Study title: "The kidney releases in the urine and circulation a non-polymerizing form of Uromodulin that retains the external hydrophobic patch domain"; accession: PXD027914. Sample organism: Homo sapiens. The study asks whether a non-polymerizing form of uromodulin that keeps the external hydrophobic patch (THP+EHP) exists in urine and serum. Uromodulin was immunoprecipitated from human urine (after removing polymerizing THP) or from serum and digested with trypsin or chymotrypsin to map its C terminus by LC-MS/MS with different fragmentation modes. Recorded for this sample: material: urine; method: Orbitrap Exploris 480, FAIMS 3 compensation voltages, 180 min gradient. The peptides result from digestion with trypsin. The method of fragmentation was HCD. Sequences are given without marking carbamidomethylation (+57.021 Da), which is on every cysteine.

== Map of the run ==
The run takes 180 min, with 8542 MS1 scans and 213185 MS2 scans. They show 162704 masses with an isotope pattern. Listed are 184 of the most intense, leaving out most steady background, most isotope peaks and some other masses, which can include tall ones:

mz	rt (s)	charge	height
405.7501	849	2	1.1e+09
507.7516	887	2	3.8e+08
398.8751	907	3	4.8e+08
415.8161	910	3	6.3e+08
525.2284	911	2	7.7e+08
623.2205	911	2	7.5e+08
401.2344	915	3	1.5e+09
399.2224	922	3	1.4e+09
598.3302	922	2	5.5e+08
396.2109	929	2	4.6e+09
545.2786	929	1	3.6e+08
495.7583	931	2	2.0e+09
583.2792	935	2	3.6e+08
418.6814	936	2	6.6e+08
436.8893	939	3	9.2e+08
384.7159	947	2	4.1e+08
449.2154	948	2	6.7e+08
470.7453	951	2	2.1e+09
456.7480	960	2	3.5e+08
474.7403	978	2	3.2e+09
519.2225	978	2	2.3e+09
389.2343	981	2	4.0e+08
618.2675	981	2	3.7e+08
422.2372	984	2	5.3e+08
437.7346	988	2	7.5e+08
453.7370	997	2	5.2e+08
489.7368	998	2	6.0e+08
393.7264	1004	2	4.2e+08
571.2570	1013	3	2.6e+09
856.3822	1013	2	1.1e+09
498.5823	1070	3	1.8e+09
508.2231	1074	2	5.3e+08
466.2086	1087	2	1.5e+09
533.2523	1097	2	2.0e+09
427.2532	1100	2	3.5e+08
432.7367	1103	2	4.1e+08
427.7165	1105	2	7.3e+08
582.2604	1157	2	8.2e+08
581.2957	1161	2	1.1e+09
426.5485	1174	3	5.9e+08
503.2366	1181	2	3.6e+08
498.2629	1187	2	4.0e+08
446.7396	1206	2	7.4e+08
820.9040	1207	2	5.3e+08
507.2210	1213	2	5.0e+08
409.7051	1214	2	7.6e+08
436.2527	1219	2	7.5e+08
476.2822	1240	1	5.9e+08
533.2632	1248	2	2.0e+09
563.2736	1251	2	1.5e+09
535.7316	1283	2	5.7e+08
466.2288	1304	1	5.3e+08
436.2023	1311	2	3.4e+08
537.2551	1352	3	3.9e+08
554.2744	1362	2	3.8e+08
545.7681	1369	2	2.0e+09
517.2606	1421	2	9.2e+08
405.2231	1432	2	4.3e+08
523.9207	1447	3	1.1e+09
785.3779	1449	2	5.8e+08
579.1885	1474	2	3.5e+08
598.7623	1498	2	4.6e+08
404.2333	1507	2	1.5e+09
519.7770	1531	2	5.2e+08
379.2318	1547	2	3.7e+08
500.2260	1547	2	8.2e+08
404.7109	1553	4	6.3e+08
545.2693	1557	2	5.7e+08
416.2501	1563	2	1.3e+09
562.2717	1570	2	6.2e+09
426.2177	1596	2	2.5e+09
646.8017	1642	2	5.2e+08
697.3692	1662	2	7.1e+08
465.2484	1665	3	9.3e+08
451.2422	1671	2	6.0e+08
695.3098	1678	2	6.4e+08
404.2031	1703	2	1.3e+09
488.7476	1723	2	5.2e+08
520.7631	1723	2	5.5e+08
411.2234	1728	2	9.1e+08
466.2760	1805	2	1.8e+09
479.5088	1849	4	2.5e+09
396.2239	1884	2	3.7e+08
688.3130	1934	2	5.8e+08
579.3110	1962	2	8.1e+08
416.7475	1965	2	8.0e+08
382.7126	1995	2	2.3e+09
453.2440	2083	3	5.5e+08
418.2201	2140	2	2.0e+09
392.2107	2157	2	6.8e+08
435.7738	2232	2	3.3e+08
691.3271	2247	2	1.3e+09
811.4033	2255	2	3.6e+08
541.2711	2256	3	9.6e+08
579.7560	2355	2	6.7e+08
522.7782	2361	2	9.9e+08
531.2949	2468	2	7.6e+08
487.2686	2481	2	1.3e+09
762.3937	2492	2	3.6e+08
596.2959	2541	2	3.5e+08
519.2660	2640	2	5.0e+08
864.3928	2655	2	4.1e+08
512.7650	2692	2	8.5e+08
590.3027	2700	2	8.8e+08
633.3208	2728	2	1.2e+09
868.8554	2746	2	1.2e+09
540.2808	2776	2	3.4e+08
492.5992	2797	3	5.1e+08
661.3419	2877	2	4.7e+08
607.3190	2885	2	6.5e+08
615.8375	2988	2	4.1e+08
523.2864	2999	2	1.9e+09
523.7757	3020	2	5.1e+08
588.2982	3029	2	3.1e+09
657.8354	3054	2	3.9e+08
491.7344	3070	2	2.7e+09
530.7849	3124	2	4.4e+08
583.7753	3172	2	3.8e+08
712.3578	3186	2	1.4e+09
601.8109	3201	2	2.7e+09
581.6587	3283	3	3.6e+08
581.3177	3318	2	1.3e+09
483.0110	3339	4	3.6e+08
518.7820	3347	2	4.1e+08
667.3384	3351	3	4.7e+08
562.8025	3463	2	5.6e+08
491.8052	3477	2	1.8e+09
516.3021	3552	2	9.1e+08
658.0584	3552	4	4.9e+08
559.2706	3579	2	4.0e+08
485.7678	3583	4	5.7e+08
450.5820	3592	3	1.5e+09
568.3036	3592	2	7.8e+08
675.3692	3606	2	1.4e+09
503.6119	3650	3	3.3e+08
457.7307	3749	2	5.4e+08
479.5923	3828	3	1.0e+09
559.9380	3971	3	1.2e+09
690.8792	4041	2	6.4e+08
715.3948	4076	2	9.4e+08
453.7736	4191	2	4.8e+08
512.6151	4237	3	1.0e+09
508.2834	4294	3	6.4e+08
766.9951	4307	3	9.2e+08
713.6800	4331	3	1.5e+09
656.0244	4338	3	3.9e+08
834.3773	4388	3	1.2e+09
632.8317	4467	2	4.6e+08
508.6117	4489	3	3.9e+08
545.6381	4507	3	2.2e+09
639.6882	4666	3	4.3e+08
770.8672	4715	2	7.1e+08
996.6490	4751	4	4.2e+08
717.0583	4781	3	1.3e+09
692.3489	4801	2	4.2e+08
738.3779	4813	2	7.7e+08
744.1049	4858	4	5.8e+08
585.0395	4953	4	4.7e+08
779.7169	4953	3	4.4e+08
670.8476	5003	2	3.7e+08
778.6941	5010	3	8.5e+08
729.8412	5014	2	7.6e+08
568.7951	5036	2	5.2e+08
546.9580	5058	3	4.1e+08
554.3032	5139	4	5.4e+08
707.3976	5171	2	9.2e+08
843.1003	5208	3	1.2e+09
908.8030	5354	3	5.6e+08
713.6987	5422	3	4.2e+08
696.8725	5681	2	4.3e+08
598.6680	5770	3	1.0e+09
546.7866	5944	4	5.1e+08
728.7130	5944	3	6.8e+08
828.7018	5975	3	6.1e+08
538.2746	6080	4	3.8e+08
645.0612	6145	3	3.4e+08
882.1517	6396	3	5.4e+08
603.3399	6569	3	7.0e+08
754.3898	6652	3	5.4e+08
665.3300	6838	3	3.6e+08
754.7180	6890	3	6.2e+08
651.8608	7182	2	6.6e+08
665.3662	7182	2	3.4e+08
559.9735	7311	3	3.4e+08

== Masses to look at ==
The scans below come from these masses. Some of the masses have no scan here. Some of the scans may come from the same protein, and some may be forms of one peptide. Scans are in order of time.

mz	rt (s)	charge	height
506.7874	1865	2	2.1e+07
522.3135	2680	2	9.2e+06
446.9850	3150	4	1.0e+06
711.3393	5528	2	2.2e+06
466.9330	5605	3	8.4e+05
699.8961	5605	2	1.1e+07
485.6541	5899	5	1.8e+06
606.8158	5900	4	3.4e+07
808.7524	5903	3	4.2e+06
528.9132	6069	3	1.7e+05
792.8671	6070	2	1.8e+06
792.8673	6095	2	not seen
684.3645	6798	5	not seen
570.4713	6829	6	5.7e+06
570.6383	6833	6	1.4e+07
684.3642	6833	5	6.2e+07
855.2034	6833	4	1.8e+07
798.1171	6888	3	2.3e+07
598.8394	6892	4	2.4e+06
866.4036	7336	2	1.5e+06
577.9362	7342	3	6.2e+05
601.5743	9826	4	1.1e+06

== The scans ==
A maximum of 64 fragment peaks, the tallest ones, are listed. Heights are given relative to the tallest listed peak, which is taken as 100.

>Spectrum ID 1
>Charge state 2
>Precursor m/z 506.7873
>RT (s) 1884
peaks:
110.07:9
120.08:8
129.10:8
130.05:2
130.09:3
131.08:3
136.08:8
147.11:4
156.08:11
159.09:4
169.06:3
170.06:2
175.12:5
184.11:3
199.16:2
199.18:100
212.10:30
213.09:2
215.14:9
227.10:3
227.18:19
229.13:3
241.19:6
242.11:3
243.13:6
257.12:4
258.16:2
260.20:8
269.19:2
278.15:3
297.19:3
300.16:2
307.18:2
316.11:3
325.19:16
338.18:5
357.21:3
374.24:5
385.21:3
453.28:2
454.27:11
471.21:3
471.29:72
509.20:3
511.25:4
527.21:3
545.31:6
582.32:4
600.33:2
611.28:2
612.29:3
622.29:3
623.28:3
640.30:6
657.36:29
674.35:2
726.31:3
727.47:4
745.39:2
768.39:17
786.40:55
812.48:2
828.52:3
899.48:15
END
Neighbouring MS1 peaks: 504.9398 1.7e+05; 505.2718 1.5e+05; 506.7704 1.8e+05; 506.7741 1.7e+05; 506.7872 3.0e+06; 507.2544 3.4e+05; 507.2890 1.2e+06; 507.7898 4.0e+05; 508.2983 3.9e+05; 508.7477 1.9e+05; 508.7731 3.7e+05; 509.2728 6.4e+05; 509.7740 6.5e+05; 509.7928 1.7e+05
Peak identities: y(1) +K = 147.11; y(2) +L = 260.20; y(3) +N = 374.24; y(4) +P = 471.29; y(5) +E = 600.33; y(6) +G = 657.36; y(7) +E = 786.40; y(8) +I = 899.48; b(2) +II = 227.18; y(1)-H2O = 129.10; y(1)-NH3 = 130.09; y(3)-NH3 = 357.21; y(4)-H2O = 453.28; y(4)-NH3 = 454.27; y(5)-H2O = 582.32; y(7)-H2O = 768.39; a(2) = 199.18; int PN-CO = 184.11; int PN = 212.10; int IE-CO = 215.14; int EP = 227.10; int IE = 243.13; int IEG = 300.16; int EGE = 316.11; int PNL = 325.19
Peptide candidates:
1) IIEGEPNLK: very high
Protein: Polymeric immunoglobulin receptor (PIGR, P01833)

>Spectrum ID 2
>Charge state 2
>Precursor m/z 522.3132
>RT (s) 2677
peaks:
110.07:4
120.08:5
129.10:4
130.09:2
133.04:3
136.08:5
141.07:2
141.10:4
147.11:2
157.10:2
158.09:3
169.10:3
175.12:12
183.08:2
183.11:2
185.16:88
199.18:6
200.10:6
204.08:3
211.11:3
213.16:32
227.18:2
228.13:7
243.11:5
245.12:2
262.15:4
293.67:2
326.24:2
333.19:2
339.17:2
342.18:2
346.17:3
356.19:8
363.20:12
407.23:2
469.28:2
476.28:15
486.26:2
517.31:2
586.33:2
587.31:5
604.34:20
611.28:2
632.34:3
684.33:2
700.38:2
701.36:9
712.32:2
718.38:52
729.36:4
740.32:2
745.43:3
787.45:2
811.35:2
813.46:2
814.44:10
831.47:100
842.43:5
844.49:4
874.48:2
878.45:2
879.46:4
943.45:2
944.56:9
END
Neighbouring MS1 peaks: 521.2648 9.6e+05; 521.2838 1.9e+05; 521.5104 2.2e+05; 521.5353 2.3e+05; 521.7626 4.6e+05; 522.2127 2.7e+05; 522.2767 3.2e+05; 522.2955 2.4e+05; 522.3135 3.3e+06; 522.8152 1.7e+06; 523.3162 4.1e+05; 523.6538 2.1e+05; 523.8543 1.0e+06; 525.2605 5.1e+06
Peak identities: y(1) +R = 175.12; y(2) +S = 262.15; y(3) +T = 363.20; y(4) +L = 476.28; y(5) +Q = 604.34; y(6) +N = 718.38; y(7) +L = 831.47; y(8) +I = 944.56; b(2) +VI = 213.16; b(3) +L = 326.24; y(1)-NH3 = 158.09; y(2)-NH3 = 245.12; y(3)-NH3 = 346.17; y(5)-H2O = 586.33; y(5)-NH3 = 587.31; y(5)-H2O^2+ = 293.67; y(6)-NH3 = 701.36; y(7)-H2O = 813.46; y(7)-NH3 = 814.44; y(7)-H2O^2+ = 407.23; a(2) = 185.16; int IL-CO = 199.18; int IL = 227.18; int LN = 228.13; int NQ = 243.11; int LNQ = 356.19; int ILNQ = 469.28
Peptide candidates:
1) VILNQLTSR: very high
Protein: Polymeric immunoglobulin receptor (PIGR, P01833)

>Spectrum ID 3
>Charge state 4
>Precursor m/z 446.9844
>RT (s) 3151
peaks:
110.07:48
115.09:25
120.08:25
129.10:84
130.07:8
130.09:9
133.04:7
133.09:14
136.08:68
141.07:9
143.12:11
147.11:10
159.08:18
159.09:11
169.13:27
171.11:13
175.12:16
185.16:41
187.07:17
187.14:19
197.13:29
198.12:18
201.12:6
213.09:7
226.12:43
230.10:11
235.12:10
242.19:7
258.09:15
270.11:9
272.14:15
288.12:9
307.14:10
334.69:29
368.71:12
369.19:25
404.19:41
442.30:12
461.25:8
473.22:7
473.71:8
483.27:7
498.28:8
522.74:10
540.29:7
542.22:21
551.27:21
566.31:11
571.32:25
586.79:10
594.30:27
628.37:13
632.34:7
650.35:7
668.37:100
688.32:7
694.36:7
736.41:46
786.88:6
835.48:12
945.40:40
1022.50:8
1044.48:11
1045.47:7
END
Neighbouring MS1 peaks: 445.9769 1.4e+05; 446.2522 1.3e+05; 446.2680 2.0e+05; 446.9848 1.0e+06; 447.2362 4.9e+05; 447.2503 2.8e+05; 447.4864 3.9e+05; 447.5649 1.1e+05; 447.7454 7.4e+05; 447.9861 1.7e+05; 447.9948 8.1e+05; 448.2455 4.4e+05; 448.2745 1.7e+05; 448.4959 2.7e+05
Peak identities: y(1) +K = 147.11; y(2) +C = 307.14; y(3) +P = 404.19; y(4) +F = 551.27; y(5) +H = 688.32; y(7) +PC = 945.40; y(8) +V = 1044.48; y(8)^2+ = 522.74; y(9)^2+ +K = 586.79; y(13)^2+ = 786.88; b(12)^3+ = 461.25; y(1)-H2O = 129.10; y(1)-NH3 = 130.09; b(10)-H2O^2+ = 540.29; a(2) = 185.16; a(3) = 242.19; int GET-H2O = 270.11; int GET = 288.12; int TLKV = 442.30; int PCHF = 542.22; Imm-H = 110.07; Imm-F = 120.08; Imm-C(cam) = 133.04
Peptide candidates:
1) VLGETLKVPCHFPCK: very high
Protein: Polymeric immunoglobulin receptor (PIGR, P01833)

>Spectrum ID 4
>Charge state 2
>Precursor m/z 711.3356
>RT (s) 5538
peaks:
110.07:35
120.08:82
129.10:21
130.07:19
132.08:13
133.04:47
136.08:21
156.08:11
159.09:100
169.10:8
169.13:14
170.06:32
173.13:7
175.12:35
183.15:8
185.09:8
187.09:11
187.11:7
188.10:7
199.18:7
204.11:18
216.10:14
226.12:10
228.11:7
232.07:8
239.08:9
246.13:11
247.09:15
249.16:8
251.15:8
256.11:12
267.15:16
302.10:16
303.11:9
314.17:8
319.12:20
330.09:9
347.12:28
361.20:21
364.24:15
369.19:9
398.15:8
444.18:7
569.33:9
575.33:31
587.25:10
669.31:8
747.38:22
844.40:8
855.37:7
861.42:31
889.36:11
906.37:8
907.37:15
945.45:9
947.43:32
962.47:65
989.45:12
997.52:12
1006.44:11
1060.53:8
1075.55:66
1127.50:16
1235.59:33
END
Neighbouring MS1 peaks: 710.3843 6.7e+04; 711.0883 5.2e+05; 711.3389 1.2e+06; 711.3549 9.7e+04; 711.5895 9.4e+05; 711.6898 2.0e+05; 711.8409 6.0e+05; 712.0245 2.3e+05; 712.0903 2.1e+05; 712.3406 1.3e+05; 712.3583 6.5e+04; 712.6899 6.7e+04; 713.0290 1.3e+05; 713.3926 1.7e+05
Peak identities: y(1) +R = 175.12; y(2) +W = 361.20; y(4) +TL = 575.33; y(6) +GD = 747.38; y(7) +N = 861.42; y(8) +T = 962.47; y(9) +L = 1075.55; y(10) +C = 1235.59; b(2) +WC = 347.12; y(8)-NH3 = 945.45; a(2) = 319.12; Imm-C(cam) = 133.04; Imm-W = 159.09
Peptide candidates:
1) WCLTNGDTLWR: very high
Protein: Polymeric immunoglobulin receptor (PIGR, P01833)

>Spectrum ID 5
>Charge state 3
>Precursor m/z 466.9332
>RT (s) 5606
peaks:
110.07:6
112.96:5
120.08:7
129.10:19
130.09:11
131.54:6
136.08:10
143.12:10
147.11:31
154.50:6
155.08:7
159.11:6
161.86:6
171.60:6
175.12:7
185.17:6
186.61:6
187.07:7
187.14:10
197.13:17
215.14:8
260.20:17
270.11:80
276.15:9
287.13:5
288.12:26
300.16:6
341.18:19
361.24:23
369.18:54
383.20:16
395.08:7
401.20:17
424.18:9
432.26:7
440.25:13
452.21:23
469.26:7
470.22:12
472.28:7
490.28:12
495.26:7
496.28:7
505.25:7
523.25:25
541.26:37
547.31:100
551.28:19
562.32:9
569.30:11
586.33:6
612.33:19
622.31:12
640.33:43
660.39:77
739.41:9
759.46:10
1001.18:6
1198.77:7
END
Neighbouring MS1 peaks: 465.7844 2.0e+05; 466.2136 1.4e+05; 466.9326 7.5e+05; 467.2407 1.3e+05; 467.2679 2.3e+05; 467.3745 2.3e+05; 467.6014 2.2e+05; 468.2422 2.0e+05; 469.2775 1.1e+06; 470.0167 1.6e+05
Peak identities: y(1) +K = 147.11; y(2) +L = 260.20; y(3) +T = 361.24; y(4) +E = 490.28; y(5) +G = 547.31; y(6) +L = 660.39; y(7) +V = 759.46; b(2) +VP = 197.13; b(4) +GN[+0.9840] = 369.18; b(6) +VT = 569.30; b(7) +A = 640.33; y(1)-H2O = 129.10; y(1)-NH3 = 130.09; y(4)-H2O = 472.28; b(6)-H2O = 551.28; a(4) = 341.18; a(7) = 612.33; int PG = 155.08; int GE = 187.07; int TL-CO = 187.14; int TL = 215.14; int PGN[+0.9840] = 270.11; int GET = 288.12; int LGE = 300.16; int LGET = 401.20; int PGN[+0.9840]VT = 470.22; int PGN[+0.9840]VTA = 541.26
Peptide candidates:
1) VPGN[+0.9840]VTAVLGETLK: high
Protein: Polymeric immunoglobulin receptor (PIGR, P01833)

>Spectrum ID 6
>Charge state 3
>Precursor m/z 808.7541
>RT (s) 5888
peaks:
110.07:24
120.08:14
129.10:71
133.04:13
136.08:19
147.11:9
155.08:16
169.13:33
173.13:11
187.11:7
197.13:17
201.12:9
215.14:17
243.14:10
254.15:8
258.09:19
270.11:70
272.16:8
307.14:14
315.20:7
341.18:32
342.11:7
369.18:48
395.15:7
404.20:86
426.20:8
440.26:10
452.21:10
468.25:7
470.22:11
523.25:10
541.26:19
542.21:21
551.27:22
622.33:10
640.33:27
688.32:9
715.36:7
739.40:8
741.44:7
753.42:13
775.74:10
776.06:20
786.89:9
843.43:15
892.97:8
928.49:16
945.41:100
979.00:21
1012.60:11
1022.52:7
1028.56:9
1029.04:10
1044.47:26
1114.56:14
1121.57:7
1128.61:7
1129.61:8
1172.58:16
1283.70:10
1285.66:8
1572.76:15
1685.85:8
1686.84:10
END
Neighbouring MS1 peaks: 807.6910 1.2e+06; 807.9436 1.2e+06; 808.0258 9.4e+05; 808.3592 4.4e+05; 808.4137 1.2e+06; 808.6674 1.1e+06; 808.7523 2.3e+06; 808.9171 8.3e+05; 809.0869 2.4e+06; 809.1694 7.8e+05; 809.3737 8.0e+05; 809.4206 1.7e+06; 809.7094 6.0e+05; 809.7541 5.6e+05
Against scan 5, the neutral mass is about 1025.46 Da heavier. Recurring here: scan 5's b(2), b(4), b(7) and y(1). Moved by the same mass: scan 5's y(2) to 1285.66 (y(10) here), y(5) to 1572.76 (y(13) here), y(6) to 1685.85 (y(14) here).
Peak identities: y(1) +K = 147.11; y(2) +C = 307.14; y(3) +P = 404.20; y(4) +F = 551.27; y(5) +H = 688.32; y(7) +PC = 945.41; y(8) +V = 1044.47; y(9) +K = 1172.58; y(10) +L = 1285.66; y(13) +GET = 1572.76; y(13)^2+ = 786.89; y(14) +L = 1685.85; y(14)^2+ = 843.43; y(15)^2+ +V = 892.97; y(16)^2+ +A = 928.49; y(17)^2+ +T = 979.00; y(20)^2+ +GN[+0.9840]V = 1114.56; b(2) +VP = 197.13; b(3) +G = 254.15; b(4) +N[+0.9840] = 369.18; b(5) +V = 468.25; b(7) +TA = 640.33; b(8) +V = 739.40; y(1)-H2O = 129.10; b(7)-H2O = 622.33; b(12)-H2O = 1121.57; a(2) = 169.13; a(4) = 341.18; int PG = 155.08; int VT-CO = 173.13; int VT = 201.12; int TL = 215.14; int PC = 258.09; int PGN[+0.9840] = 270.11; int VTA = 272.16; int PCH = 395.15; int PGN[+0.9840]VTA = 541.26; Imm-H = 110.07; Imm-F = 120.08; Imm-C(cam) = 133.04
Peptide candidates:
1) VPGN[+0.9840]VTAVLGETLKVPCHFPCK: very high
Protein: Polymeric immunoglobulin receptor (PIGR, P01833)

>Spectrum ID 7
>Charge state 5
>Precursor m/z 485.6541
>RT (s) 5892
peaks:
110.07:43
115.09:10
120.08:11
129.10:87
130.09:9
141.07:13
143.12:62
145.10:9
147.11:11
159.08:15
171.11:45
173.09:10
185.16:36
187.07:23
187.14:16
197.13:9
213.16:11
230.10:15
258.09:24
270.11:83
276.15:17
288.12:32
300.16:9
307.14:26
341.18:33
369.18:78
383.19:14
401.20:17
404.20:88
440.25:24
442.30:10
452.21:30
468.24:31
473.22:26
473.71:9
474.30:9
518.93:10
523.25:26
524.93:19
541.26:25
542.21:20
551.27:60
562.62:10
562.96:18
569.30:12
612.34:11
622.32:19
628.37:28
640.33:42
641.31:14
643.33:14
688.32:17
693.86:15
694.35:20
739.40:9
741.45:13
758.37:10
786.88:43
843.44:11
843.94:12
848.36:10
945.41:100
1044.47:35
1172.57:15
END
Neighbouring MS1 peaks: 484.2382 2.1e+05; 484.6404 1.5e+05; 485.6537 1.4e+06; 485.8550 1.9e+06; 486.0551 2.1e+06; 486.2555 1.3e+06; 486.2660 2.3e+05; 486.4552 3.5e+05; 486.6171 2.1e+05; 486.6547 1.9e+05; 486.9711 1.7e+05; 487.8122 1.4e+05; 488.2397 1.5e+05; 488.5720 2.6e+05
The same neutral mass as scan 6, at another charge and at about the same time. The peaks in common include scan 6's y(3), y(4), y(5), y(7), y(8), y(9), y(13)^2+ and y(14)^2+.
Peak identities: y(1) +K = 147.11; y(2) +C = 307.14; y(3) +P = 404.20; y(4) +F = 551.27; y(5) +H = 688.32; y(6) +C = 848.36; y(7) +P = 945.41; y(7)^2+ = 473.22; y(8) +V = 1044.47; y(9) +K = 1172.57; y(10)^2+ +L = 643.33; y(11)^2+ +T = 693.86; y(12)^2+ +E = 758.37; y(13)^2+ +G = 786.88; y(13)^3+ = 524.93; y(14)^2+ +L = 843.44; y(14)^3+ = 562.62; b(2) +VP = 197.13; b(4) +GN[+0.9840] = 369.18; b(5) +V = 468.24; b(6) +T = 569.30; b(7) +A = 640.33; b(8) +V = 739.40; y(1)-H2O = 129.10; y(1)-NH3 = 130.09; b(7)-H2O = 622.32; a(4) = 341.18; a(5) = 440.25; a(7) = 612.34; int AV-CO = 143.12; int TA-CO = 145.10; int GE-CO = 159.08; int AV = 171.11; int TA = 173.09; int VL-CO = 185.16; int GE = 187.07; int VL = 213.16; int PC-CO = 230.10; int PC = 258.09; int PGN[+0.9840] = 270.11; int GET = 288.12; int LGE = 300.16; int LGET = 401.20; int TLKV = 442.30; int PGN[+0.9840]VTA = 541.26; Imm-H = 110.07; Imm-F = 120.08; y(14)^3+ M+1 = 562.96; y(11)^2+ M+1 = 694.35; y(14)^2+ M+1 = 843.94
Peptide candidates:
1) VPGN[+0.9840]VTAVLGETLKVPCHFPCK: high
Protein: Polymeric immunoglobulin receptor (PIGR, P01833)

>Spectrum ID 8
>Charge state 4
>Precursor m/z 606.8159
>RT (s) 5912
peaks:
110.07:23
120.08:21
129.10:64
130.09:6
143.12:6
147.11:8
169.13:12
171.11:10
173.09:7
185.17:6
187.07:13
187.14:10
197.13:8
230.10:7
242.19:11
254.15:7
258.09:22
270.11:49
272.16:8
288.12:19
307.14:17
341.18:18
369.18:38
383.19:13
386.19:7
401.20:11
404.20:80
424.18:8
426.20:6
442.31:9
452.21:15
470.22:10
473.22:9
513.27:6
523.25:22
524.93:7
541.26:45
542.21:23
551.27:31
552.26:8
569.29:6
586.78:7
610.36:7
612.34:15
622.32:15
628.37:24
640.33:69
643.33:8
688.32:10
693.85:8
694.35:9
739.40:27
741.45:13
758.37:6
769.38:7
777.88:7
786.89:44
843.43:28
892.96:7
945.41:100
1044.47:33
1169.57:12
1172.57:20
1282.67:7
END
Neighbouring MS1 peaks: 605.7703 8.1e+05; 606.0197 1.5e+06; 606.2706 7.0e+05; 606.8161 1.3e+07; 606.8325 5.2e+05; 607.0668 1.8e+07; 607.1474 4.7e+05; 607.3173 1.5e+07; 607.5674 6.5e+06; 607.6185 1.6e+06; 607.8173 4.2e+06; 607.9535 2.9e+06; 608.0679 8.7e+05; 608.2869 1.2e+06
Same neutral mass as scan 7, in a different charge state and at about the same time. Shared peaks include scan 7's y(8), y(9), y(10)^2+, y(11)^2+, y(12)^2+, y(13)^2+, y(13)^3+ and y(14)^2+.
Peak identities: y(1) +K = 147.11; y(2) +C = 307.14; y(3) +P = 404.20; y(4) +F = 551.27; y(5) +H = 688.32; y(7) +PC = 945.41; y(8) +V = 1044.47; y(9) +K = 1172.57; y(9)^2+ = 586.78; y(10)^2+ +L = 643.33; y(11)^2+ +T = 693.85; y(12)^2+ +E = 758.37; y(13)^2+ +G = 786.89; y(13)^3+ = 524.93; y(14)^2+ +L = 843.43; y(15)^2+ +V = 892.96; b(2) +VP = 197.13; b(3) +G = 254.15; b(4) +N[+0.9840] = 369.18; b(6) +VT = 569.29; b(7) +A = 640.33; b(8) +V = 739.40; y(1)-H2O = 129.10; y(1)-NH3 = 130.09; y(3)-H2O = 386.19; y(13)-H2O^2+ = 777.88; b(6)-NH3 = 552.26; b(7)-H2O = 622.32; a(2) = 169.13; a(4) = 341.18; a(7) = 612.34; int AV-CO = 143.12; int AV = 171.11; int TA = 173.09; int GE = 187.07; int PC-CO = 230.10; int LK = 242.19; int PC = 258.09; int PGN[+0.9840] = 270.11; int VTA = 272.16; int GET = 288.12; int LGET = 401.20; int PGN[+0.9840]VT = 470.22; int PGN[+0.9840]VTA = 541.26; Imm-H = 110.07; Imm-F = 120.08; y(11)^2+ M+1 = 694.35
Peptide candidates:
1) VPGN[+0.9840]VTAVLGETLKVPCHFPCK: very high
Protein: Polymeric immunoglobulin receptor (PIGR, P01833)

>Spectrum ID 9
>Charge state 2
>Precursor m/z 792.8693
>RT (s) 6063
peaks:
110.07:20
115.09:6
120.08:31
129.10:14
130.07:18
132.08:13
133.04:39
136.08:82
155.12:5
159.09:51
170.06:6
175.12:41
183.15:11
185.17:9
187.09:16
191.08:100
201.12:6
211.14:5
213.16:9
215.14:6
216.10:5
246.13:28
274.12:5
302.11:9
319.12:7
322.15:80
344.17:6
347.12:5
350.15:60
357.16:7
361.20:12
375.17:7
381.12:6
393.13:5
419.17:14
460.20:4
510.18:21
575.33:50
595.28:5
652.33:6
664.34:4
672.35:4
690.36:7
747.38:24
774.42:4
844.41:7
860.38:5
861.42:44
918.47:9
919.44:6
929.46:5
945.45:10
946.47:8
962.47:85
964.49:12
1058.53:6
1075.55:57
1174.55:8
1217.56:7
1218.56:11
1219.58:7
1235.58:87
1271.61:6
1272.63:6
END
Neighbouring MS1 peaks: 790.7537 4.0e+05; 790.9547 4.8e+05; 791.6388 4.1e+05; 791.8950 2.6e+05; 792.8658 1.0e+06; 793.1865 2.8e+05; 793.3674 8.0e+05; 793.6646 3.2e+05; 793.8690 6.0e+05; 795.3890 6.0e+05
Relative to scan 4, this peptide measures about 163.07 Da heavier. Recurring here: scan 4's y(1), y(2), y(4), y(6), y(7), y(8), y(9) and y(10). Moved by the same mass: that scan's b(2) to 510.18 (b(3) here).
Peak identities: y(1) +R = 175.12; y(2) +W = 361.20; y(4) +TL = 575.33; y(5) +D = 690.36; y(6) +G = 747.38; y(7) +N = 861.42; y(8) +T = 962.47; y(9) +L = 1075.55; y(10) +C = 1235.58; b(2) +YW = 350.15; b(3) +C = 510.18; y(2)-NH3 = 344.17; y(5)-H2O = 672.35; y(9)-NH3 = 1058.53; y(10)-NH3 = 1218.56; a(2) = 322.15; int LT = 215.14; int TN = 216.10; int CL-CO = 246.13; int CL = 274.12; int WC-CO = 319.12; int WC = 347.12; int CLT-H2O = 357.16; int CLT = 375.17; int WCL = 460.20; Imm-C(cam) = 133.04; Imm-Y = 136.08; Imm-W = 159.09
Peptide candidates:
1) YWCLTNGDTLWR: very high
Protein: Polymeric immunoglobulin receptor (PIGR, P01833)

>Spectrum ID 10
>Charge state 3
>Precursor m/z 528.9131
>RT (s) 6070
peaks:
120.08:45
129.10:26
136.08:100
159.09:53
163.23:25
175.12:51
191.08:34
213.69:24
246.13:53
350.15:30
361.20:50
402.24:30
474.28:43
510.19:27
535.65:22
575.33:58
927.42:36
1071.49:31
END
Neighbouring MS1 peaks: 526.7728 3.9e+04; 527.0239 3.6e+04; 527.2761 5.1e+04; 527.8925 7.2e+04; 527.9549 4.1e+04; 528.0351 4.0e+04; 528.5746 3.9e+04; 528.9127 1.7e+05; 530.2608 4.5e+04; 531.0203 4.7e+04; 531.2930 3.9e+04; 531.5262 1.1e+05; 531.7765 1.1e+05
The same neutral mass as scan 9, in a different charge state and at about the same time. The peaks in common include scan 9's b(2), b(3), y(1), y(2) and y(4).
Peak identities: y(1) +R = 175.12; y(2) +W = 361.20; y(3) +L = 474.28; y(4) +T = 575.33; b(2) +YW = 350.15; b(3) +C = 510.19; Imm-Y = 136.08; Imm-W = 159.09
Peptide candidates:
1) YWCLTNGDTLWR: very high
Protein: Polymeric immunoglobulin receptor (PIGR, P01833)

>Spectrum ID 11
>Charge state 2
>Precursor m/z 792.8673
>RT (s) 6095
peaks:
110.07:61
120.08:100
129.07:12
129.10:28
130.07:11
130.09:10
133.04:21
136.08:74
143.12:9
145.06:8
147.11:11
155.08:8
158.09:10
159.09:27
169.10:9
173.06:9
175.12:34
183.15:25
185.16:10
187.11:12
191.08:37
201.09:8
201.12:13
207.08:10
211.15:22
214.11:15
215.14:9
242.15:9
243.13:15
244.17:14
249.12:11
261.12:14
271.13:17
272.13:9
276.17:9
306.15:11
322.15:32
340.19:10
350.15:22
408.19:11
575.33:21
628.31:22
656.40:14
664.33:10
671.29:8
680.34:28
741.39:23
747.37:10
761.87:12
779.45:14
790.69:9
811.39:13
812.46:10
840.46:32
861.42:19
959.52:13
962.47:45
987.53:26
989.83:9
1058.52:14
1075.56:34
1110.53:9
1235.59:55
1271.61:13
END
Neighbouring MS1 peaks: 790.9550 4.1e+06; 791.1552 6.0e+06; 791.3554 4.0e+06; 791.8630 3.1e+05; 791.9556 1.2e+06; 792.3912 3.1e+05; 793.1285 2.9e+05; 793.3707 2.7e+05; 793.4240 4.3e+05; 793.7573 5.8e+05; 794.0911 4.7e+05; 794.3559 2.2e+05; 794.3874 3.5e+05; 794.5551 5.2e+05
Same neutral mass as scan 10, at another charge and at about the same time. Recurring here: that scan's b(2), y(1) and y(4).
Peak identities: y(1) +R = 175.12; y(4) +TLW = 575.33; y(6) +GD = 747.37; y(7) +N = 861.42; y(8) +T = 962.47; y(9) +L = 1075.56; y(10) +C = 1235.59; b(2) +YW = 350.15; y(1)-NH3 = 158.09; y(9)-NH3 = 1058.52; a(2) = 322.15; Imm-C(cam) = 133.04; Imm-Y = 136.08; Imm-W = 159.09
Peptide candidates:
1) YWCLTNGDTLWR: very high
Protein: Polymeric immunoglobulin receptor (PIGR, P01833)

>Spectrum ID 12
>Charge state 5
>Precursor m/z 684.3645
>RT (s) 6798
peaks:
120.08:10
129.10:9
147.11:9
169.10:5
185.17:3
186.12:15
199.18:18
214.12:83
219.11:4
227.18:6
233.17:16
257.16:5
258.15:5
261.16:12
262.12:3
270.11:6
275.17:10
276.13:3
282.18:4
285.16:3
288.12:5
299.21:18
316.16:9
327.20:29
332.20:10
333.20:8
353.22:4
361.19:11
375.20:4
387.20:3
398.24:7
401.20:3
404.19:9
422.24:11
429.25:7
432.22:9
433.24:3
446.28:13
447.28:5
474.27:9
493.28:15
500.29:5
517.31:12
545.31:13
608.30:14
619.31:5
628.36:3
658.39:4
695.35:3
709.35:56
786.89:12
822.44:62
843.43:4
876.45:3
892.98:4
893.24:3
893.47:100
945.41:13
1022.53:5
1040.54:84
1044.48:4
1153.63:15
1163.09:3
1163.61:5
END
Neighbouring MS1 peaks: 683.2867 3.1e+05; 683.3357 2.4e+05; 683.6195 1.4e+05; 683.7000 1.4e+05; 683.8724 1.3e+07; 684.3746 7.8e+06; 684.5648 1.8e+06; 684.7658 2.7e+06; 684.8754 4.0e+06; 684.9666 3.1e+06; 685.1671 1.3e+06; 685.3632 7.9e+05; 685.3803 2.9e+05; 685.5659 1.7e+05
Against scan 6, the neutral mass is about 993.55 Da heavier. Shared peaks include that scan's y(1), y(3), y(7), y(8), y(13)^2+ and y(14)^2+.
Peak identities: y(1) +K = 147.11; y(3) +PC = 404.19; y(4)^2+ +F = 276.13; y(7) +PCH = 945.41; y(8) +V = 1044.48; y(13)^2+ = 786.89; y(14)^2+ +L = 843.43; y(16)^3+ +AV = 619.31; y(21)^2+ = 1163.09; b(2) +II = 227.18; y(1)-H2O = 129.10; a(2) = 199.18; Imm-F = 120.08
Peptide candidates:
1) IIEGEPNLKVPGN[+0.9840]VTAVLGETLKVPCHFPCK: moderate
2) IIEGEPN[+0.9840]LKVPGNVTAVLGETLKVPCHFPCK: very low
Protein: Polymeric immunoglobulin receptor (PIGR, P01833), if the peptide is right

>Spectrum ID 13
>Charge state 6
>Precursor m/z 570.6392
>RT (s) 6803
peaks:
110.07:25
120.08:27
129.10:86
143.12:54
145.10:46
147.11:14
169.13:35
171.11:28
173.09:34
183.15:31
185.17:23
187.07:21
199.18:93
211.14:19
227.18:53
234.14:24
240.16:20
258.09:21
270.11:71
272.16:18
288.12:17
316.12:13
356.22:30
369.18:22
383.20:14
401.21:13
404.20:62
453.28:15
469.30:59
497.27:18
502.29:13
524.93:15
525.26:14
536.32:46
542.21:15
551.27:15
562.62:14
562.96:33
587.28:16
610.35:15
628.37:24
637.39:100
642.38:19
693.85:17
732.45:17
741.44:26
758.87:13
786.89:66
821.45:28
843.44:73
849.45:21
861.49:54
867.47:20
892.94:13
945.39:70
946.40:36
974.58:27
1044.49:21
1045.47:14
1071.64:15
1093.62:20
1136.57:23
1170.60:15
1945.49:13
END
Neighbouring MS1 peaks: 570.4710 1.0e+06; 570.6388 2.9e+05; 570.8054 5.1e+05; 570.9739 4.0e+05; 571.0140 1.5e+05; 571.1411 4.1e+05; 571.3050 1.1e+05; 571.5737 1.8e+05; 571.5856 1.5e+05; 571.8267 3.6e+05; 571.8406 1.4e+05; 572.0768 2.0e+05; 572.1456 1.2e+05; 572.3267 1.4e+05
Peak identities: y(1) +K = 147.11; y(3) +PC = 404.20; y(4) +F = 551.27; y(7) +PCH = 945.39; y(8) +V = 1044.49; y(11)^2+ +TLK = 693.85; y(13)^2+ +GE = 786.89; y(13)^3+ = 524.93; y(14)^2+ +L = 843.44; y(14)^3+ = 562.62; b(2) +II = 227.18; b(3) +E = 356.22; b(10) = 1093.62; y(1)-H2O = 129.10; b(8)-NH3 = 849.45; a(2) = 199.18; int PGN[+0.9840] = 270.11; int VTA = 272.16; int GET = 288.12; int EGE = 316.12; int VPGN[+0.9840] = 369.18; int PNLK = 453.28; Imm-H = 110.07; Imm-F = 120.08; y(14)^3+ M+1 = 562.96
Peptide candidates:
1) IIEGEPNLKVPGN[+0.9840]VTAVLGETLKVPCHFPCK at M+1: moderate
2) IIEGEPNLKVPGNVTAVLGETLKVPCHFPCK at M+2: very low
Protein: Polymeric immunoglobulin receptor (PIGR, P01833)

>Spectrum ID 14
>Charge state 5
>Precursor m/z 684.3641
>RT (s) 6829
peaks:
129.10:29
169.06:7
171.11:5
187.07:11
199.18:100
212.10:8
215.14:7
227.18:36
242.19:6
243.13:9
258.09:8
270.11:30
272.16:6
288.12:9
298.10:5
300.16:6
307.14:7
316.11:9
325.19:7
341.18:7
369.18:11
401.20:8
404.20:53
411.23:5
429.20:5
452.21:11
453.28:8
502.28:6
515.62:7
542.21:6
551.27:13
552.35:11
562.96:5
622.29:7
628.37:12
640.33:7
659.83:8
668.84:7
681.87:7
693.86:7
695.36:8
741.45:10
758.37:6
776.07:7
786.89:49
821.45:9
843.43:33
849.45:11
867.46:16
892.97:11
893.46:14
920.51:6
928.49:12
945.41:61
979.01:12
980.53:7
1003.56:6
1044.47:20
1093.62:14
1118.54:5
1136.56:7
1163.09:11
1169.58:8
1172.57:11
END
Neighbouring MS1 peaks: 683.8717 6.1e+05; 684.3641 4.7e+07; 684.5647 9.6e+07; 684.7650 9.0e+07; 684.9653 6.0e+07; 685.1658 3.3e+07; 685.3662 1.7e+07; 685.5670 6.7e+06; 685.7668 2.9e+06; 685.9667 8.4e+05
Relative to scan 6, the neutral mass is about 993.54 Da heavier. Recurring here: that scan's y(7), y(8), y(9), y(13)^2+, y(14)^2+, y(15)^2+, y(16)^2+ and y(17)^2+.
Peak identities: y(2) +CK = 307.14; y(3) +P = 404.20; y(4) +F = 551.27; y(7) +PCH = 945.41; y(8) +V = 1044.47; y(9) +K = 1172.57; y(11)^2+ +TL = 693.86; y(12)^2+ +E = 758.37; y(13)^2+ +G = 786.89; y(14)^2+ +L = 843.43; y(15)^2+ +V = 892.97; y(16)^2+ +A = 928.49; y(17)^2+ +T = 979.01; y(21)^2+ = 1163.09; b(2) +II = 227.18; b(10) = 1093.62; b(13)^2+ +PGN[+0.9840] = 681.87; y(1)-H2O = 129.10; a(2) = 199.18; int EG-H2O = 169.06; int AV = 171.11; int EG = 187.07; int PN = 212.10; int TL = 215.14; int LK = 242.19; int IE = 243.13; int PC = 258.09; int PGN[+0.9840] = 270.11; int VTA = 272.16; int GET = 288.12; int EGE-H2O = 298.10; int IEG = 300.16; int EGE = 316.11; int PNL = 325.19; int VPGN[+0.9840] = 369.18; int LGET = 401.20; int IEGE = 429.20; int PNLK = 453.28; int PCHF = 542.21; int PNLKV = 552.35
Peptide candidates:
1) IIEGEPNLKVPGN[+0.9840]VTAVLGETLKVPCHFPCK: high
Protein: Polymeric immunoglobulin receptor (PIGR, P01833)

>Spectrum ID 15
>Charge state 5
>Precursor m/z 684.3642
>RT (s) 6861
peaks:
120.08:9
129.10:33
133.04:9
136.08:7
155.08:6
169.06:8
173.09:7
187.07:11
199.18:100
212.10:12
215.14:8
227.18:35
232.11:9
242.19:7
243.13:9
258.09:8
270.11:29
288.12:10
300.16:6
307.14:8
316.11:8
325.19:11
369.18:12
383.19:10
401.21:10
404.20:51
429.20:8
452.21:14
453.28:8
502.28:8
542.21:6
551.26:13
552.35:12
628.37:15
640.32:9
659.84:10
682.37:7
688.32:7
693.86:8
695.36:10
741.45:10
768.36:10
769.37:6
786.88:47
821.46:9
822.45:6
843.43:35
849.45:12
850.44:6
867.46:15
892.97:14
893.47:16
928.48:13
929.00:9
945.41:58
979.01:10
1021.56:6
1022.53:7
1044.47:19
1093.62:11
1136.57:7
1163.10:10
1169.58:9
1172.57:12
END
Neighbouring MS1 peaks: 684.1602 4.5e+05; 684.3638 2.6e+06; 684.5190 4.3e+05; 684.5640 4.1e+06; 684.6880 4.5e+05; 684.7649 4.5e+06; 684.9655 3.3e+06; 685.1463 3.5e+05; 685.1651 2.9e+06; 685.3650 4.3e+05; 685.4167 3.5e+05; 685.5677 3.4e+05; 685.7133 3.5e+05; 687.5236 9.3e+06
The same precursor as scan 14. The peaks in common include that scan's y(8), y(9), y(11)^2+, y(13)^2+, y(14)^2+, y(15)^2+, y(16)^2+ and y(17)^2+.
Peak identities: y(2) +CK = 307.14; y(3) +P = 404.20; y(4) +F = 551.26; y(5) +H = 688.32; y(7) +PC = 945.41; y(8) +V = 1044.47; y(9) +K = 1172.57; y(11)^2+ +TL = 693.86; y(13)^2+ +GE = 786.88; y(14)^2+ +L = 843.43; y(15)^2+ +V = 892.97; y(16)^2+ +A = 928.48; y(17)^2+ +T = 979.01; b(2) +II = 227.18; b(10) = 1093.62; y(1)-H2O = 129.10; a(2) = 199.18; int PG = 155.08; int EG-H2O = 169.06; int TA = 173.09; int EG = 187.07; int PN = 212.10; int TL = 215.14; int LK = 242.19; int IE = 243.13; int PC = 258.09; int PGN[+0.9840] = 270.11; int GET = 288.12; int IEG = 300.16; int EGE = 316.11; int PNL = 325.19; int VPGN[+0.9840] = 369.18; int LGET = 401.21; int IEGE = 429.20; int PNLK = 453.28; int PCHF = 542.21; int PNLKV = 552.35; Imm-F = 120.08; Imm-C(cam) = 133.04; y(15)^2+ M+1 = 893.47
Peptide candidates:
1) IIEGEPNLKVPGN[+0.9840]VTAVLGETLKVPCHFPCK: moderate
2) IIEGEPN[+0.9840]LKVPGNVTAVLGETLKVPCHFPCK: very low
Protein: Polymeric immunoglobulin receptor (PIGR, P01833)

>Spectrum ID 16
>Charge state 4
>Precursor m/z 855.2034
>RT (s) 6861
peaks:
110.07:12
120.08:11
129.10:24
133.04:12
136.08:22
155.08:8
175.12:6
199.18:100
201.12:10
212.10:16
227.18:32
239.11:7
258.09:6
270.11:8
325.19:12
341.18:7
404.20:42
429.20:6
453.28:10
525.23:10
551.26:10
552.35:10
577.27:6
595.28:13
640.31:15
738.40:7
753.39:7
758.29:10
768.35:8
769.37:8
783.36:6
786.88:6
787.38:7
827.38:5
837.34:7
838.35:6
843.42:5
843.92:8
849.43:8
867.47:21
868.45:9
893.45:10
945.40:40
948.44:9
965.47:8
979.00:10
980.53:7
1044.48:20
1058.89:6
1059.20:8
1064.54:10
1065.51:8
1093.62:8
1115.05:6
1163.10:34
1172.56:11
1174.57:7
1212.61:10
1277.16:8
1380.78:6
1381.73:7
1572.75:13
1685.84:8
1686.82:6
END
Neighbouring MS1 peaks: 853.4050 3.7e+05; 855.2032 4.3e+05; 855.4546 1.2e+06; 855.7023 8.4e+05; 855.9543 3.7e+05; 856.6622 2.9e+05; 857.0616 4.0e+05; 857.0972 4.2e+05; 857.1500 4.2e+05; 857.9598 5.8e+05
Same neutral mass as scan 14, at another charge. Shared peaks include scan 14's y(4), y(7), y(8), y(9), y(13)^2+, y(14)^2+, y(17)^2+ and y(21)^2+.
Peak identities: y(3) +PCK = 404.20; y(4) +F = 551.26; y(7) +PCH = 945.40; y(8) +V = 1044.48; y(9) +K = 1172.56; y(13) = 1572.75; y(13)^2+ = 786.88; y(14) +L = 1685.84; y(14)^2+ = 843.42; y(17)^2+ +TAV = 979.00; y(21)^2+ = 1163.10; y(22)^2+ +V = 1212.61; y(29)^3+ = 1064.54; b(2) +II = 227.18; b(10) = 1093.62; y(1)-H2O = 129.10; y(25)-NH3^2+ = 1381.73; b(8)-NH3 = 849.43; a(2) = 199.18; int PG = 155.08; int VT = 201.12; int PN = 212.10; int PC = 258.09; int PGN[+0.9840] = 270.11; int PNL = 325.19; int PNLK = 453.28; int PNLKV = 552.35; Imm-H = 110.07; Imm-F = 120.08; Imm-C(cam) = 133.04; y(13)^2+ M+1 = 787.38; y(14)^2+ M+1 = 843.92
Peptide candidates:
1) IIEGEPNLKVPGN[+0.9840]VTAVLGETLKVPCHFPCK: moderate
Protein: Polymeric immunoglobulin receptor (PIGR, P01833), if the peptide is right

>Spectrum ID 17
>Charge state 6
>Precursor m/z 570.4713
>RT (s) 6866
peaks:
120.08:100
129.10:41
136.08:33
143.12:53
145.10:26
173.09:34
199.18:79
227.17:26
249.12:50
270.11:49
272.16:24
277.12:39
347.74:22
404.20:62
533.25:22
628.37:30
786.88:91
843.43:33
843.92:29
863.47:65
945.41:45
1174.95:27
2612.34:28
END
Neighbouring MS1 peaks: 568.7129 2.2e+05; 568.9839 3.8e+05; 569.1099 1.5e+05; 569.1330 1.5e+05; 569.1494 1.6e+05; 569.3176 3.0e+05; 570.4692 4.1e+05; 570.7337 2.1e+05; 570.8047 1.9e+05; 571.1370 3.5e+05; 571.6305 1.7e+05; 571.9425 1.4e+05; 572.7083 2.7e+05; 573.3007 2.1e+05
Peak identities: y(3) +PCK = 404.20; y(7) = 945.41; y(13)^2+ = 786.88; y(14)^2+ +L = 843.43; b(2) +II = 227.17; y(1)-H2O = 129.10; a(2) = 199.18; int TA-CO = 145.10; int TA = 173.09; int PGN[+0.9840] = 270.11; Imm-F = 120.08
Peptide candidates:
1) IIEGEPNLKVPGN[+0.9840]VTAVLGETLKVPCHFPCK: very low
2) IIEGEPN[+0.9840]LKVPGNVTAVLGETLKVPCHFPCK: very low
Protein: Polymeric immunoglobulin receptor (PIGR, P01833), if the peptide is right

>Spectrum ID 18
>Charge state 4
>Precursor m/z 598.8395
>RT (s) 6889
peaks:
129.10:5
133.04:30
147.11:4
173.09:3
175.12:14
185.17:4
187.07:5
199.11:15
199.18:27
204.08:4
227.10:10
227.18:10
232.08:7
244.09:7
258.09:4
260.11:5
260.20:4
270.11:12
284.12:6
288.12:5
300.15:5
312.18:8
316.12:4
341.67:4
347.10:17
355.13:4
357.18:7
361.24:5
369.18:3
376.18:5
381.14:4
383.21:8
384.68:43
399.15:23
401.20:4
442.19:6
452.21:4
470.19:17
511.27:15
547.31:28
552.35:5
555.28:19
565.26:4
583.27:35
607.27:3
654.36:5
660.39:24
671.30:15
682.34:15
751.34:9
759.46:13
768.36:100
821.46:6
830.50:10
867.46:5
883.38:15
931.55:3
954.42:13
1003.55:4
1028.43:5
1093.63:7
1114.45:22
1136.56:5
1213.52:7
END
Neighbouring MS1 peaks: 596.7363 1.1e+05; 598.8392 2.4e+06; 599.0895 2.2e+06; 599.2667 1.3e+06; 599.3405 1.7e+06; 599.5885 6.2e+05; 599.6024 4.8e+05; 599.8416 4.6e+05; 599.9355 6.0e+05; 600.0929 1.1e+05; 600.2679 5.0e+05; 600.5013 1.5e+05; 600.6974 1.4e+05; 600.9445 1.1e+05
Against scan 5, the neutral mass is about 993.55 Da heavier. Shared peaks include scan 5's y(1), y(2), y(3), y(5), y(6) and y(7).
Peak identities: y(1) +K = 147.11; y(2) +L = 260.20; y(3) +T = 361.24; y(5) +GE = 547.31; y(6) +L = 660.39; y(7) +V = 759.46; y(8) +A = 830.50; y(9) +T = 931.55; b(2) +II = 227.18; b(10) = 1093.63; y(1)-H2O = 129.10; a(2) = 199.18
Peptide candidates:
1) IIEGEPNLKVPGN[+0.9840]VTAVLGETLK: moderate
2) IIEGEPN[+0.9840]LKVPGNVTAVLGETLK: very low
Protein: Polymeric immunoglobulin receptor (PIGR, P01833)

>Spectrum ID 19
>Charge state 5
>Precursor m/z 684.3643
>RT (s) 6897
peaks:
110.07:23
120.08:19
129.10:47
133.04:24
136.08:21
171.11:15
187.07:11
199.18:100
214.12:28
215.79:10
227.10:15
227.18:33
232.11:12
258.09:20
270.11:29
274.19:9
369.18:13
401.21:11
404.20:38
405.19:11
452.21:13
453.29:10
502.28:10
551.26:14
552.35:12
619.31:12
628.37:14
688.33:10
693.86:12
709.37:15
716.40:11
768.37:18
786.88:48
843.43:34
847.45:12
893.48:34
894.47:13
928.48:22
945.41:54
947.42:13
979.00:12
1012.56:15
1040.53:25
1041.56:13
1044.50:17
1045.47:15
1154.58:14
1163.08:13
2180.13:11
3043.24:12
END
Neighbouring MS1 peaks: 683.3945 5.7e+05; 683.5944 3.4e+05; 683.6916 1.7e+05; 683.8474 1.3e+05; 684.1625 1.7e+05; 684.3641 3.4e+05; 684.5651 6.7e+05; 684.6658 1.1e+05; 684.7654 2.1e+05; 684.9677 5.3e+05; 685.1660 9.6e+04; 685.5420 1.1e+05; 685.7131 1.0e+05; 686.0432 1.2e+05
Same precursor as scan 14. The peaks in common include scan 14's y(4), y(7), y(11)^2+, y(13)^2+, y(14)^2+, y(16)^2+, y(17)^2+ and y(21)^2+.
Peak identities: y(3) +PCK = 404.20; y(4) +F = 551.26; y(5) +H = 688.33; y(7) +PC = 945.41; y(11)^2+ = 693.86; y(13)^2+ +GE = 786.88; y(14)^2+ +L = 843.43; y(16)^2+ +AV = 928.48; y(17)^2+ +T = 979.00; y(21)^2+ = 1163.08; b(2) +II = 227.18; y(1)-H2O = 129.10; y(21)-NH3^2+ = 1154.58; a(2) = 199.18; int AV = 171.11; int EG = 187.07; int EP = 227.10; int PC = 258.09; int PGN[+0.9840] = 270.11; int VPGN[+0.9840] = 369.18; int LGET = 401.21; int PNLK = 453.29; int PNLKV = 552.35; Imm-H = 110.07; Imm-F = 120.08; Imm-C(cam) = 133.04
Peptide candidates:
1) IIEGEPNLKVPGN[+0.9840]VTAVLGETLKVPCHFPCK: moderate
2) IIEGEPN[+0.9840]LKVPGNVTAVLGETLKVPCHFPCK: very low
Protein: Polymeric immunoglobulin receptor (PIGR, P01833)

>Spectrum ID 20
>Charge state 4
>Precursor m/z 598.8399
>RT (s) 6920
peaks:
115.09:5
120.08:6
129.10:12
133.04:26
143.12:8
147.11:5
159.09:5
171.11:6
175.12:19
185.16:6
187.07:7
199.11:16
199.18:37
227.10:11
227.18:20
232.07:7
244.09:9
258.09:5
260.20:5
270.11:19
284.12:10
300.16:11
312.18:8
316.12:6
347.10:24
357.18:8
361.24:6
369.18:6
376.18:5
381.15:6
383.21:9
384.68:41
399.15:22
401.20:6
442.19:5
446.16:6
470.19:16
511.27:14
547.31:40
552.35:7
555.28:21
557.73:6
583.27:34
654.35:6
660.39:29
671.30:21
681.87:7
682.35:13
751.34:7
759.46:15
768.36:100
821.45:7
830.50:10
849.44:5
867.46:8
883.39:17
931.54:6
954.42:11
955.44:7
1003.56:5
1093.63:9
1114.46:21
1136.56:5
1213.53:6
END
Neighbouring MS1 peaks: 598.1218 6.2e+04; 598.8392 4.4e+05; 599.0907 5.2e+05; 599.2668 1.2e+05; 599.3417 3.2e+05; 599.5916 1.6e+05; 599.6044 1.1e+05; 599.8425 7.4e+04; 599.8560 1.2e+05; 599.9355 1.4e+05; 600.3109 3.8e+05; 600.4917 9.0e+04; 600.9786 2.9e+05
Relative to scan 5, this peptide measures about 993.55 Da heavier. The peaks in common include that scan's y(1), y(2), y(3), y(5), y(6) and y(7).
Peak identities: y(1) +K = 147.11; y(2) +L = 260.20; y(3) +T = 361.24; y(5) +GE = 547.31; y(6) +L = 660.39; y(7) +V = 759.46; y(8) +A = 830.50; y(9) +T = 931.54; b(2) +II = 227.18; b(10) = 1093.63; b(13)^2+ +PGN[+0.9840] = 681.87; y(1)-H2O = 129.10; b(8)-NH3 = 849.44; a(2) = 199.18; int PGN[+0.9840] = 270.11; int GEP = 284.12; int IEG = 300.16; int VPGN[+0.9840] = 369.18; int LGET = 401.20; int PNLKV = 552.35
Peptide candidates:
1) IIEGEPNLKVPGN[+0.9840]VTAVLGETLK: moderate
2) IIEGEPN[+0.9840]LKVPGNVTAVLGETLK: very low
Protein: Polymeric immunoglobulin receptor (PIGR, P01833)

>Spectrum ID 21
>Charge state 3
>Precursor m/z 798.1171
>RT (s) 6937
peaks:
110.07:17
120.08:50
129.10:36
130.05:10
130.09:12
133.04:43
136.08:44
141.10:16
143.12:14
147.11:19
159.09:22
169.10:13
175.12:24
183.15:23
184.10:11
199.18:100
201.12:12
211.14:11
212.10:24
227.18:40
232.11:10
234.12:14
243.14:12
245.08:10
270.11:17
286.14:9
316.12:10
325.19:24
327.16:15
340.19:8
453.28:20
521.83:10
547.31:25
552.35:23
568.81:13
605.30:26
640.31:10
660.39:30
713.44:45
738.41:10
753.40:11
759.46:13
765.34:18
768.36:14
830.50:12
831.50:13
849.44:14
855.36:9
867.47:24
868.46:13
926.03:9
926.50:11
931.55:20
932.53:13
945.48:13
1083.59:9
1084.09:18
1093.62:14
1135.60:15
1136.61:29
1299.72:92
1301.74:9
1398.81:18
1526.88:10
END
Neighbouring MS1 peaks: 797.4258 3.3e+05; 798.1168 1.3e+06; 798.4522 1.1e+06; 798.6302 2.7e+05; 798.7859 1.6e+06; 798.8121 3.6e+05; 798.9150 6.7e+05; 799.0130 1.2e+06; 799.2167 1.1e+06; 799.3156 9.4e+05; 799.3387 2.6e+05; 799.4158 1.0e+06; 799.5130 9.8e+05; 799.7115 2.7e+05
Compared with scan 5, this peptide measures about 993.55 Da heavier. The peaks in common include that scan's y(1), y(5), y(6) and y(7).
Peak identities: y(1) +K = 147.11; y(5) = 547.31; y(6) +L = 660.39; y(7) +V = 759.46; y(8) +A = 830.50; y(9) +T = 931.55; y(13) = 1299.72; y(14) +V = 1398.81; y(15) +K = 1526.88; y(18)^2+ +PNL = 926.03; y(21)^2+ +EGE = 1083.59; b(2) +II = 227.18; b(10) = 1093.62; y(1)-H2O = 129.10; y(1)-NH3 = 130.09; b(8)-NH3 = 849.44; a(2) = 199.18; int PGN[+0.9840] = 270.11; int EGE = 316.12; int PNL = 325.19; int PNLK = 453.28; int PNLKV = 552.35; y(21)^2+ M+1 = 1084.09
Peptide candidates:
1) IIEGEPNLKVPGN[+0.9840]VTAVLGETLK: high
Protein: Polymeric immunoglobulin receptor (PIGR, P01833)

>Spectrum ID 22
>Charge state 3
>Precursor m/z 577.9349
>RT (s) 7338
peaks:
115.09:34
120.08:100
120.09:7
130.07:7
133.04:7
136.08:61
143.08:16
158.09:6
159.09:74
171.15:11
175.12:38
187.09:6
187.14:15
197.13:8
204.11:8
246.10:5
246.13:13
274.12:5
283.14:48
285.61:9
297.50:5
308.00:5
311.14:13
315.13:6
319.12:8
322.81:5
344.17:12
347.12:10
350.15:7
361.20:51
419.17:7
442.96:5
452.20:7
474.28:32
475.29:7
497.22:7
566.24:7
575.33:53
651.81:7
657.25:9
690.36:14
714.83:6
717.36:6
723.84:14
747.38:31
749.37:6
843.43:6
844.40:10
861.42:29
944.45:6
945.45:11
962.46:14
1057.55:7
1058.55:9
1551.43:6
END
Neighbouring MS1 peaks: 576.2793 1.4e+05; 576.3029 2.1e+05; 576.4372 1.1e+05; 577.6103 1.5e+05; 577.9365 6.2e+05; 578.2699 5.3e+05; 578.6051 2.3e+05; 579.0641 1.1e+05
Relative to scan 9, the neutral mass is about 147.06 Da heavier. The peaks in common include scan 9's y(1), y(2), y(4), y(5), y(6), y(7) and y(8). Shifted by that mass: scan 9's b(3) to 657.25 (b(4) here).
Peak identities: y(1) +R = 175.12; y(2) +W = 361.20; y(3) +L = 474.28; y(4) +T = 575.33; y(5) +D = 690.36; y(6) +G = 747.38; y(7) +N = 861.42; y(8) +T = 962.46; b(2) +FY = 311.14; b(3) +W = 497.22; b(4) +C = 657.25; y(1)-NH3 = 158.09; y(2)-NH3 = 344.17; y(7)-NH3 = 844.40; y(8)-H2O = 944.45; y(8)-NH3 = 945.45; y(9)-H2O = 1057.55; a(2) = 283.14; int CL-CO = 246.13; int CL = 274.12; int WC-CO = 319.12; int WC = 347.12; int YW = 350.15; Imm-F = 120.08; Imm-C(cam) = 133.04; Imm-Y = 136.08; Imm-W = 159.09; y(9)-H2O M+1 = 1058.55
Peptide candidates:
1) FYWCLTNGDTLWR: very high
Protein: Polymeric immunoglobulin receptor (PIGR, P01833)

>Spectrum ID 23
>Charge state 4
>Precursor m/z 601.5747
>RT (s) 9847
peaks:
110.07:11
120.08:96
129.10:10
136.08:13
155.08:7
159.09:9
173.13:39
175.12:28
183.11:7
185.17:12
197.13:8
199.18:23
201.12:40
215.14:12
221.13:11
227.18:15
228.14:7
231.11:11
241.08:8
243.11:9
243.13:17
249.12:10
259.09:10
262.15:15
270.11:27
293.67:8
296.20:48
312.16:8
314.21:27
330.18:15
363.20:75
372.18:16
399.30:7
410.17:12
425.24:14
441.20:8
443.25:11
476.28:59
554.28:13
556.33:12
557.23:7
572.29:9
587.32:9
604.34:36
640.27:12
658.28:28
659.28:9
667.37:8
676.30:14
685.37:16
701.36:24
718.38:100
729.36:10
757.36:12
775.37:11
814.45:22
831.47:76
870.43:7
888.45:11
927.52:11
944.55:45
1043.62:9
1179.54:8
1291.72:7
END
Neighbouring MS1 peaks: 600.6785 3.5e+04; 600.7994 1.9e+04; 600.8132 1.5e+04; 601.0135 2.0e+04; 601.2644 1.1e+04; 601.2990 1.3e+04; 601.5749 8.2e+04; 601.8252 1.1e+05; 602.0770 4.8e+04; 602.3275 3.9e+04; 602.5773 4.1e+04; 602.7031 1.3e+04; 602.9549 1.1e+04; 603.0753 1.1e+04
Compared with scan 2, the neutral mass is about 1359.66 Da heavier. The peaks in common include scan 2's y(1), y(2), y(3), y(4), y(5), y(6), y(7) and y(8).
Peak identities: y(1) +R = 175.12; y(2) +S = 262.15; y(3) +T = 363.20; y(4) +L = 476.28; y(5) +Q = 604.34; y(6) +N = 718.38; y(7) +L = 831.47; y(8) +I = 944.55; y(9) +V = 1043.62; y(11) +FT = 1291.72; b(2) +LS = 201.12; b(3) +L = 314.21; b(5) +LE = 556.33; b(6) +E = 685.37; y(5)-NH3 = 587.32; y(5)-H2O^2+ = 293.67; y(6)-NH3 = 701.36; y(7)-NH3 = 814.45; y(8)-NH3 = 927.52; b(2)-H2O = 183.11; b(3)-H2O = 296.20; b(6)-H2O = 667.37; a(2) = 173.13; int PG = 155.08; int LT-H2O = 197.13; int LL-CO = 199.18; int LT = 215.14; int TF-CO = 221.13; int LL = 227.18; int LN = 228.14; int TF-H2O = 231.11; int EE-H2O = 241.08; int NQ = 243.11; int LE = 243.13; int TF = 249.12; int EE = 259.09; int PGN[+0.9840] = 270.11; int LEE = 372.18; int SLLE = 443.25; Imm-F = 120.08
Peptide candidates:
1) LSLLEEPGN[+0.9840]GTFTVILNQLTSR: high
Protein: Polymeric immunoglobulin receptor (PIGR, P01833)

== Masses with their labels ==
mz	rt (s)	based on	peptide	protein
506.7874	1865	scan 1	IIEGEPNLK	PIGR
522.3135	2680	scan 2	VILNQLTSR	PIGR
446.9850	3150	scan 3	VLGETLKVPCHFPCK	PIGR
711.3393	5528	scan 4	WCLTNGDTLWR	PIGR
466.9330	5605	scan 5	VPGN[+0.9840]VTAVLGETLK	PIGR
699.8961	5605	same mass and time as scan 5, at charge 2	VPGN[+0.9840]VTAVLGETLK	PIGR
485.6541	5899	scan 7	VPGN[+0.9840]VTAVLGETLKVPCHFPCK	PIGR
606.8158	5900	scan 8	VPGN[+0.9840]VTAVLGETLKVPCHFPCK	PIGR
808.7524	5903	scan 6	VPGN[+0.9840]VTAVLGETLKVPCHFPCK	PIGR
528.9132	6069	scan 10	YWCLTNGDTLWR	PIGR
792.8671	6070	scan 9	YWCLTNGDTLWR	PIGR
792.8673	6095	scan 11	YWCLTNGDTLWR	PIGR
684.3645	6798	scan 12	IIEGEPNLKVPGN[+0.9840]VTAVLGETLKVPCHFPCK (uncertain)	PIGR, if the peptide is right
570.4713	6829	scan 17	IIEGEPNLKVPGN[+0.9840]VTAVLGETLKVPCHFPCK (only a guess)	PIGR, if the peptide is right
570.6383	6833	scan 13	IIEGEPNLKVPGN[+0.9840]VTAVLGETLKVPCHFPCK at M+1 (uncertain)	PIGR
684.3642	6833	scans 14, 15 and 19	IIEGEPNLKVPGN[+0.9840]VTAVLGETLKVPCHFPCK	PIGR
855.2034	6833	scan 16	IIEGEPNLKVPGN[+0.9840]VTAVLGETLKVPCHFPCK (uncertain)	PIGR, if the peptide is right
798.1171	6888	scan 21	IIEGEPNLKVPGN[+0.9840]VTAVLGETLK	PIGR
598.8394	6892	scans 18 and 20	IIEGEPNLKVPGN[+0.9840]VTAVLGETLK (uncertain)	PIGR
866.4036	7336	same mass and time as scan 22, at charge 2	FYWCLTNGDTLWR	PIGR
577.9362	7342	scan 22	FYWCLTNGDTLWR	PIGR
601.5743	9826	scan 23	LSLLEEPGN[+0.9840]GTFTVILNQLTSR	PIGR

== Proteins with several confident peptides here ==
- Scans 1, 2, 3, 4, 5, 6, 7, 8, 9, 10, 11, 13, 14, 15, 18, 19, 20, 21, 22 and 23: 11 peptides of Polymeric immunoglobulin receptor (PIGR, P01833). These scans cover residues 413-434, 438-450 and 457-487 of its 764 residues. Scans 12, 16 and 17 may belong here too.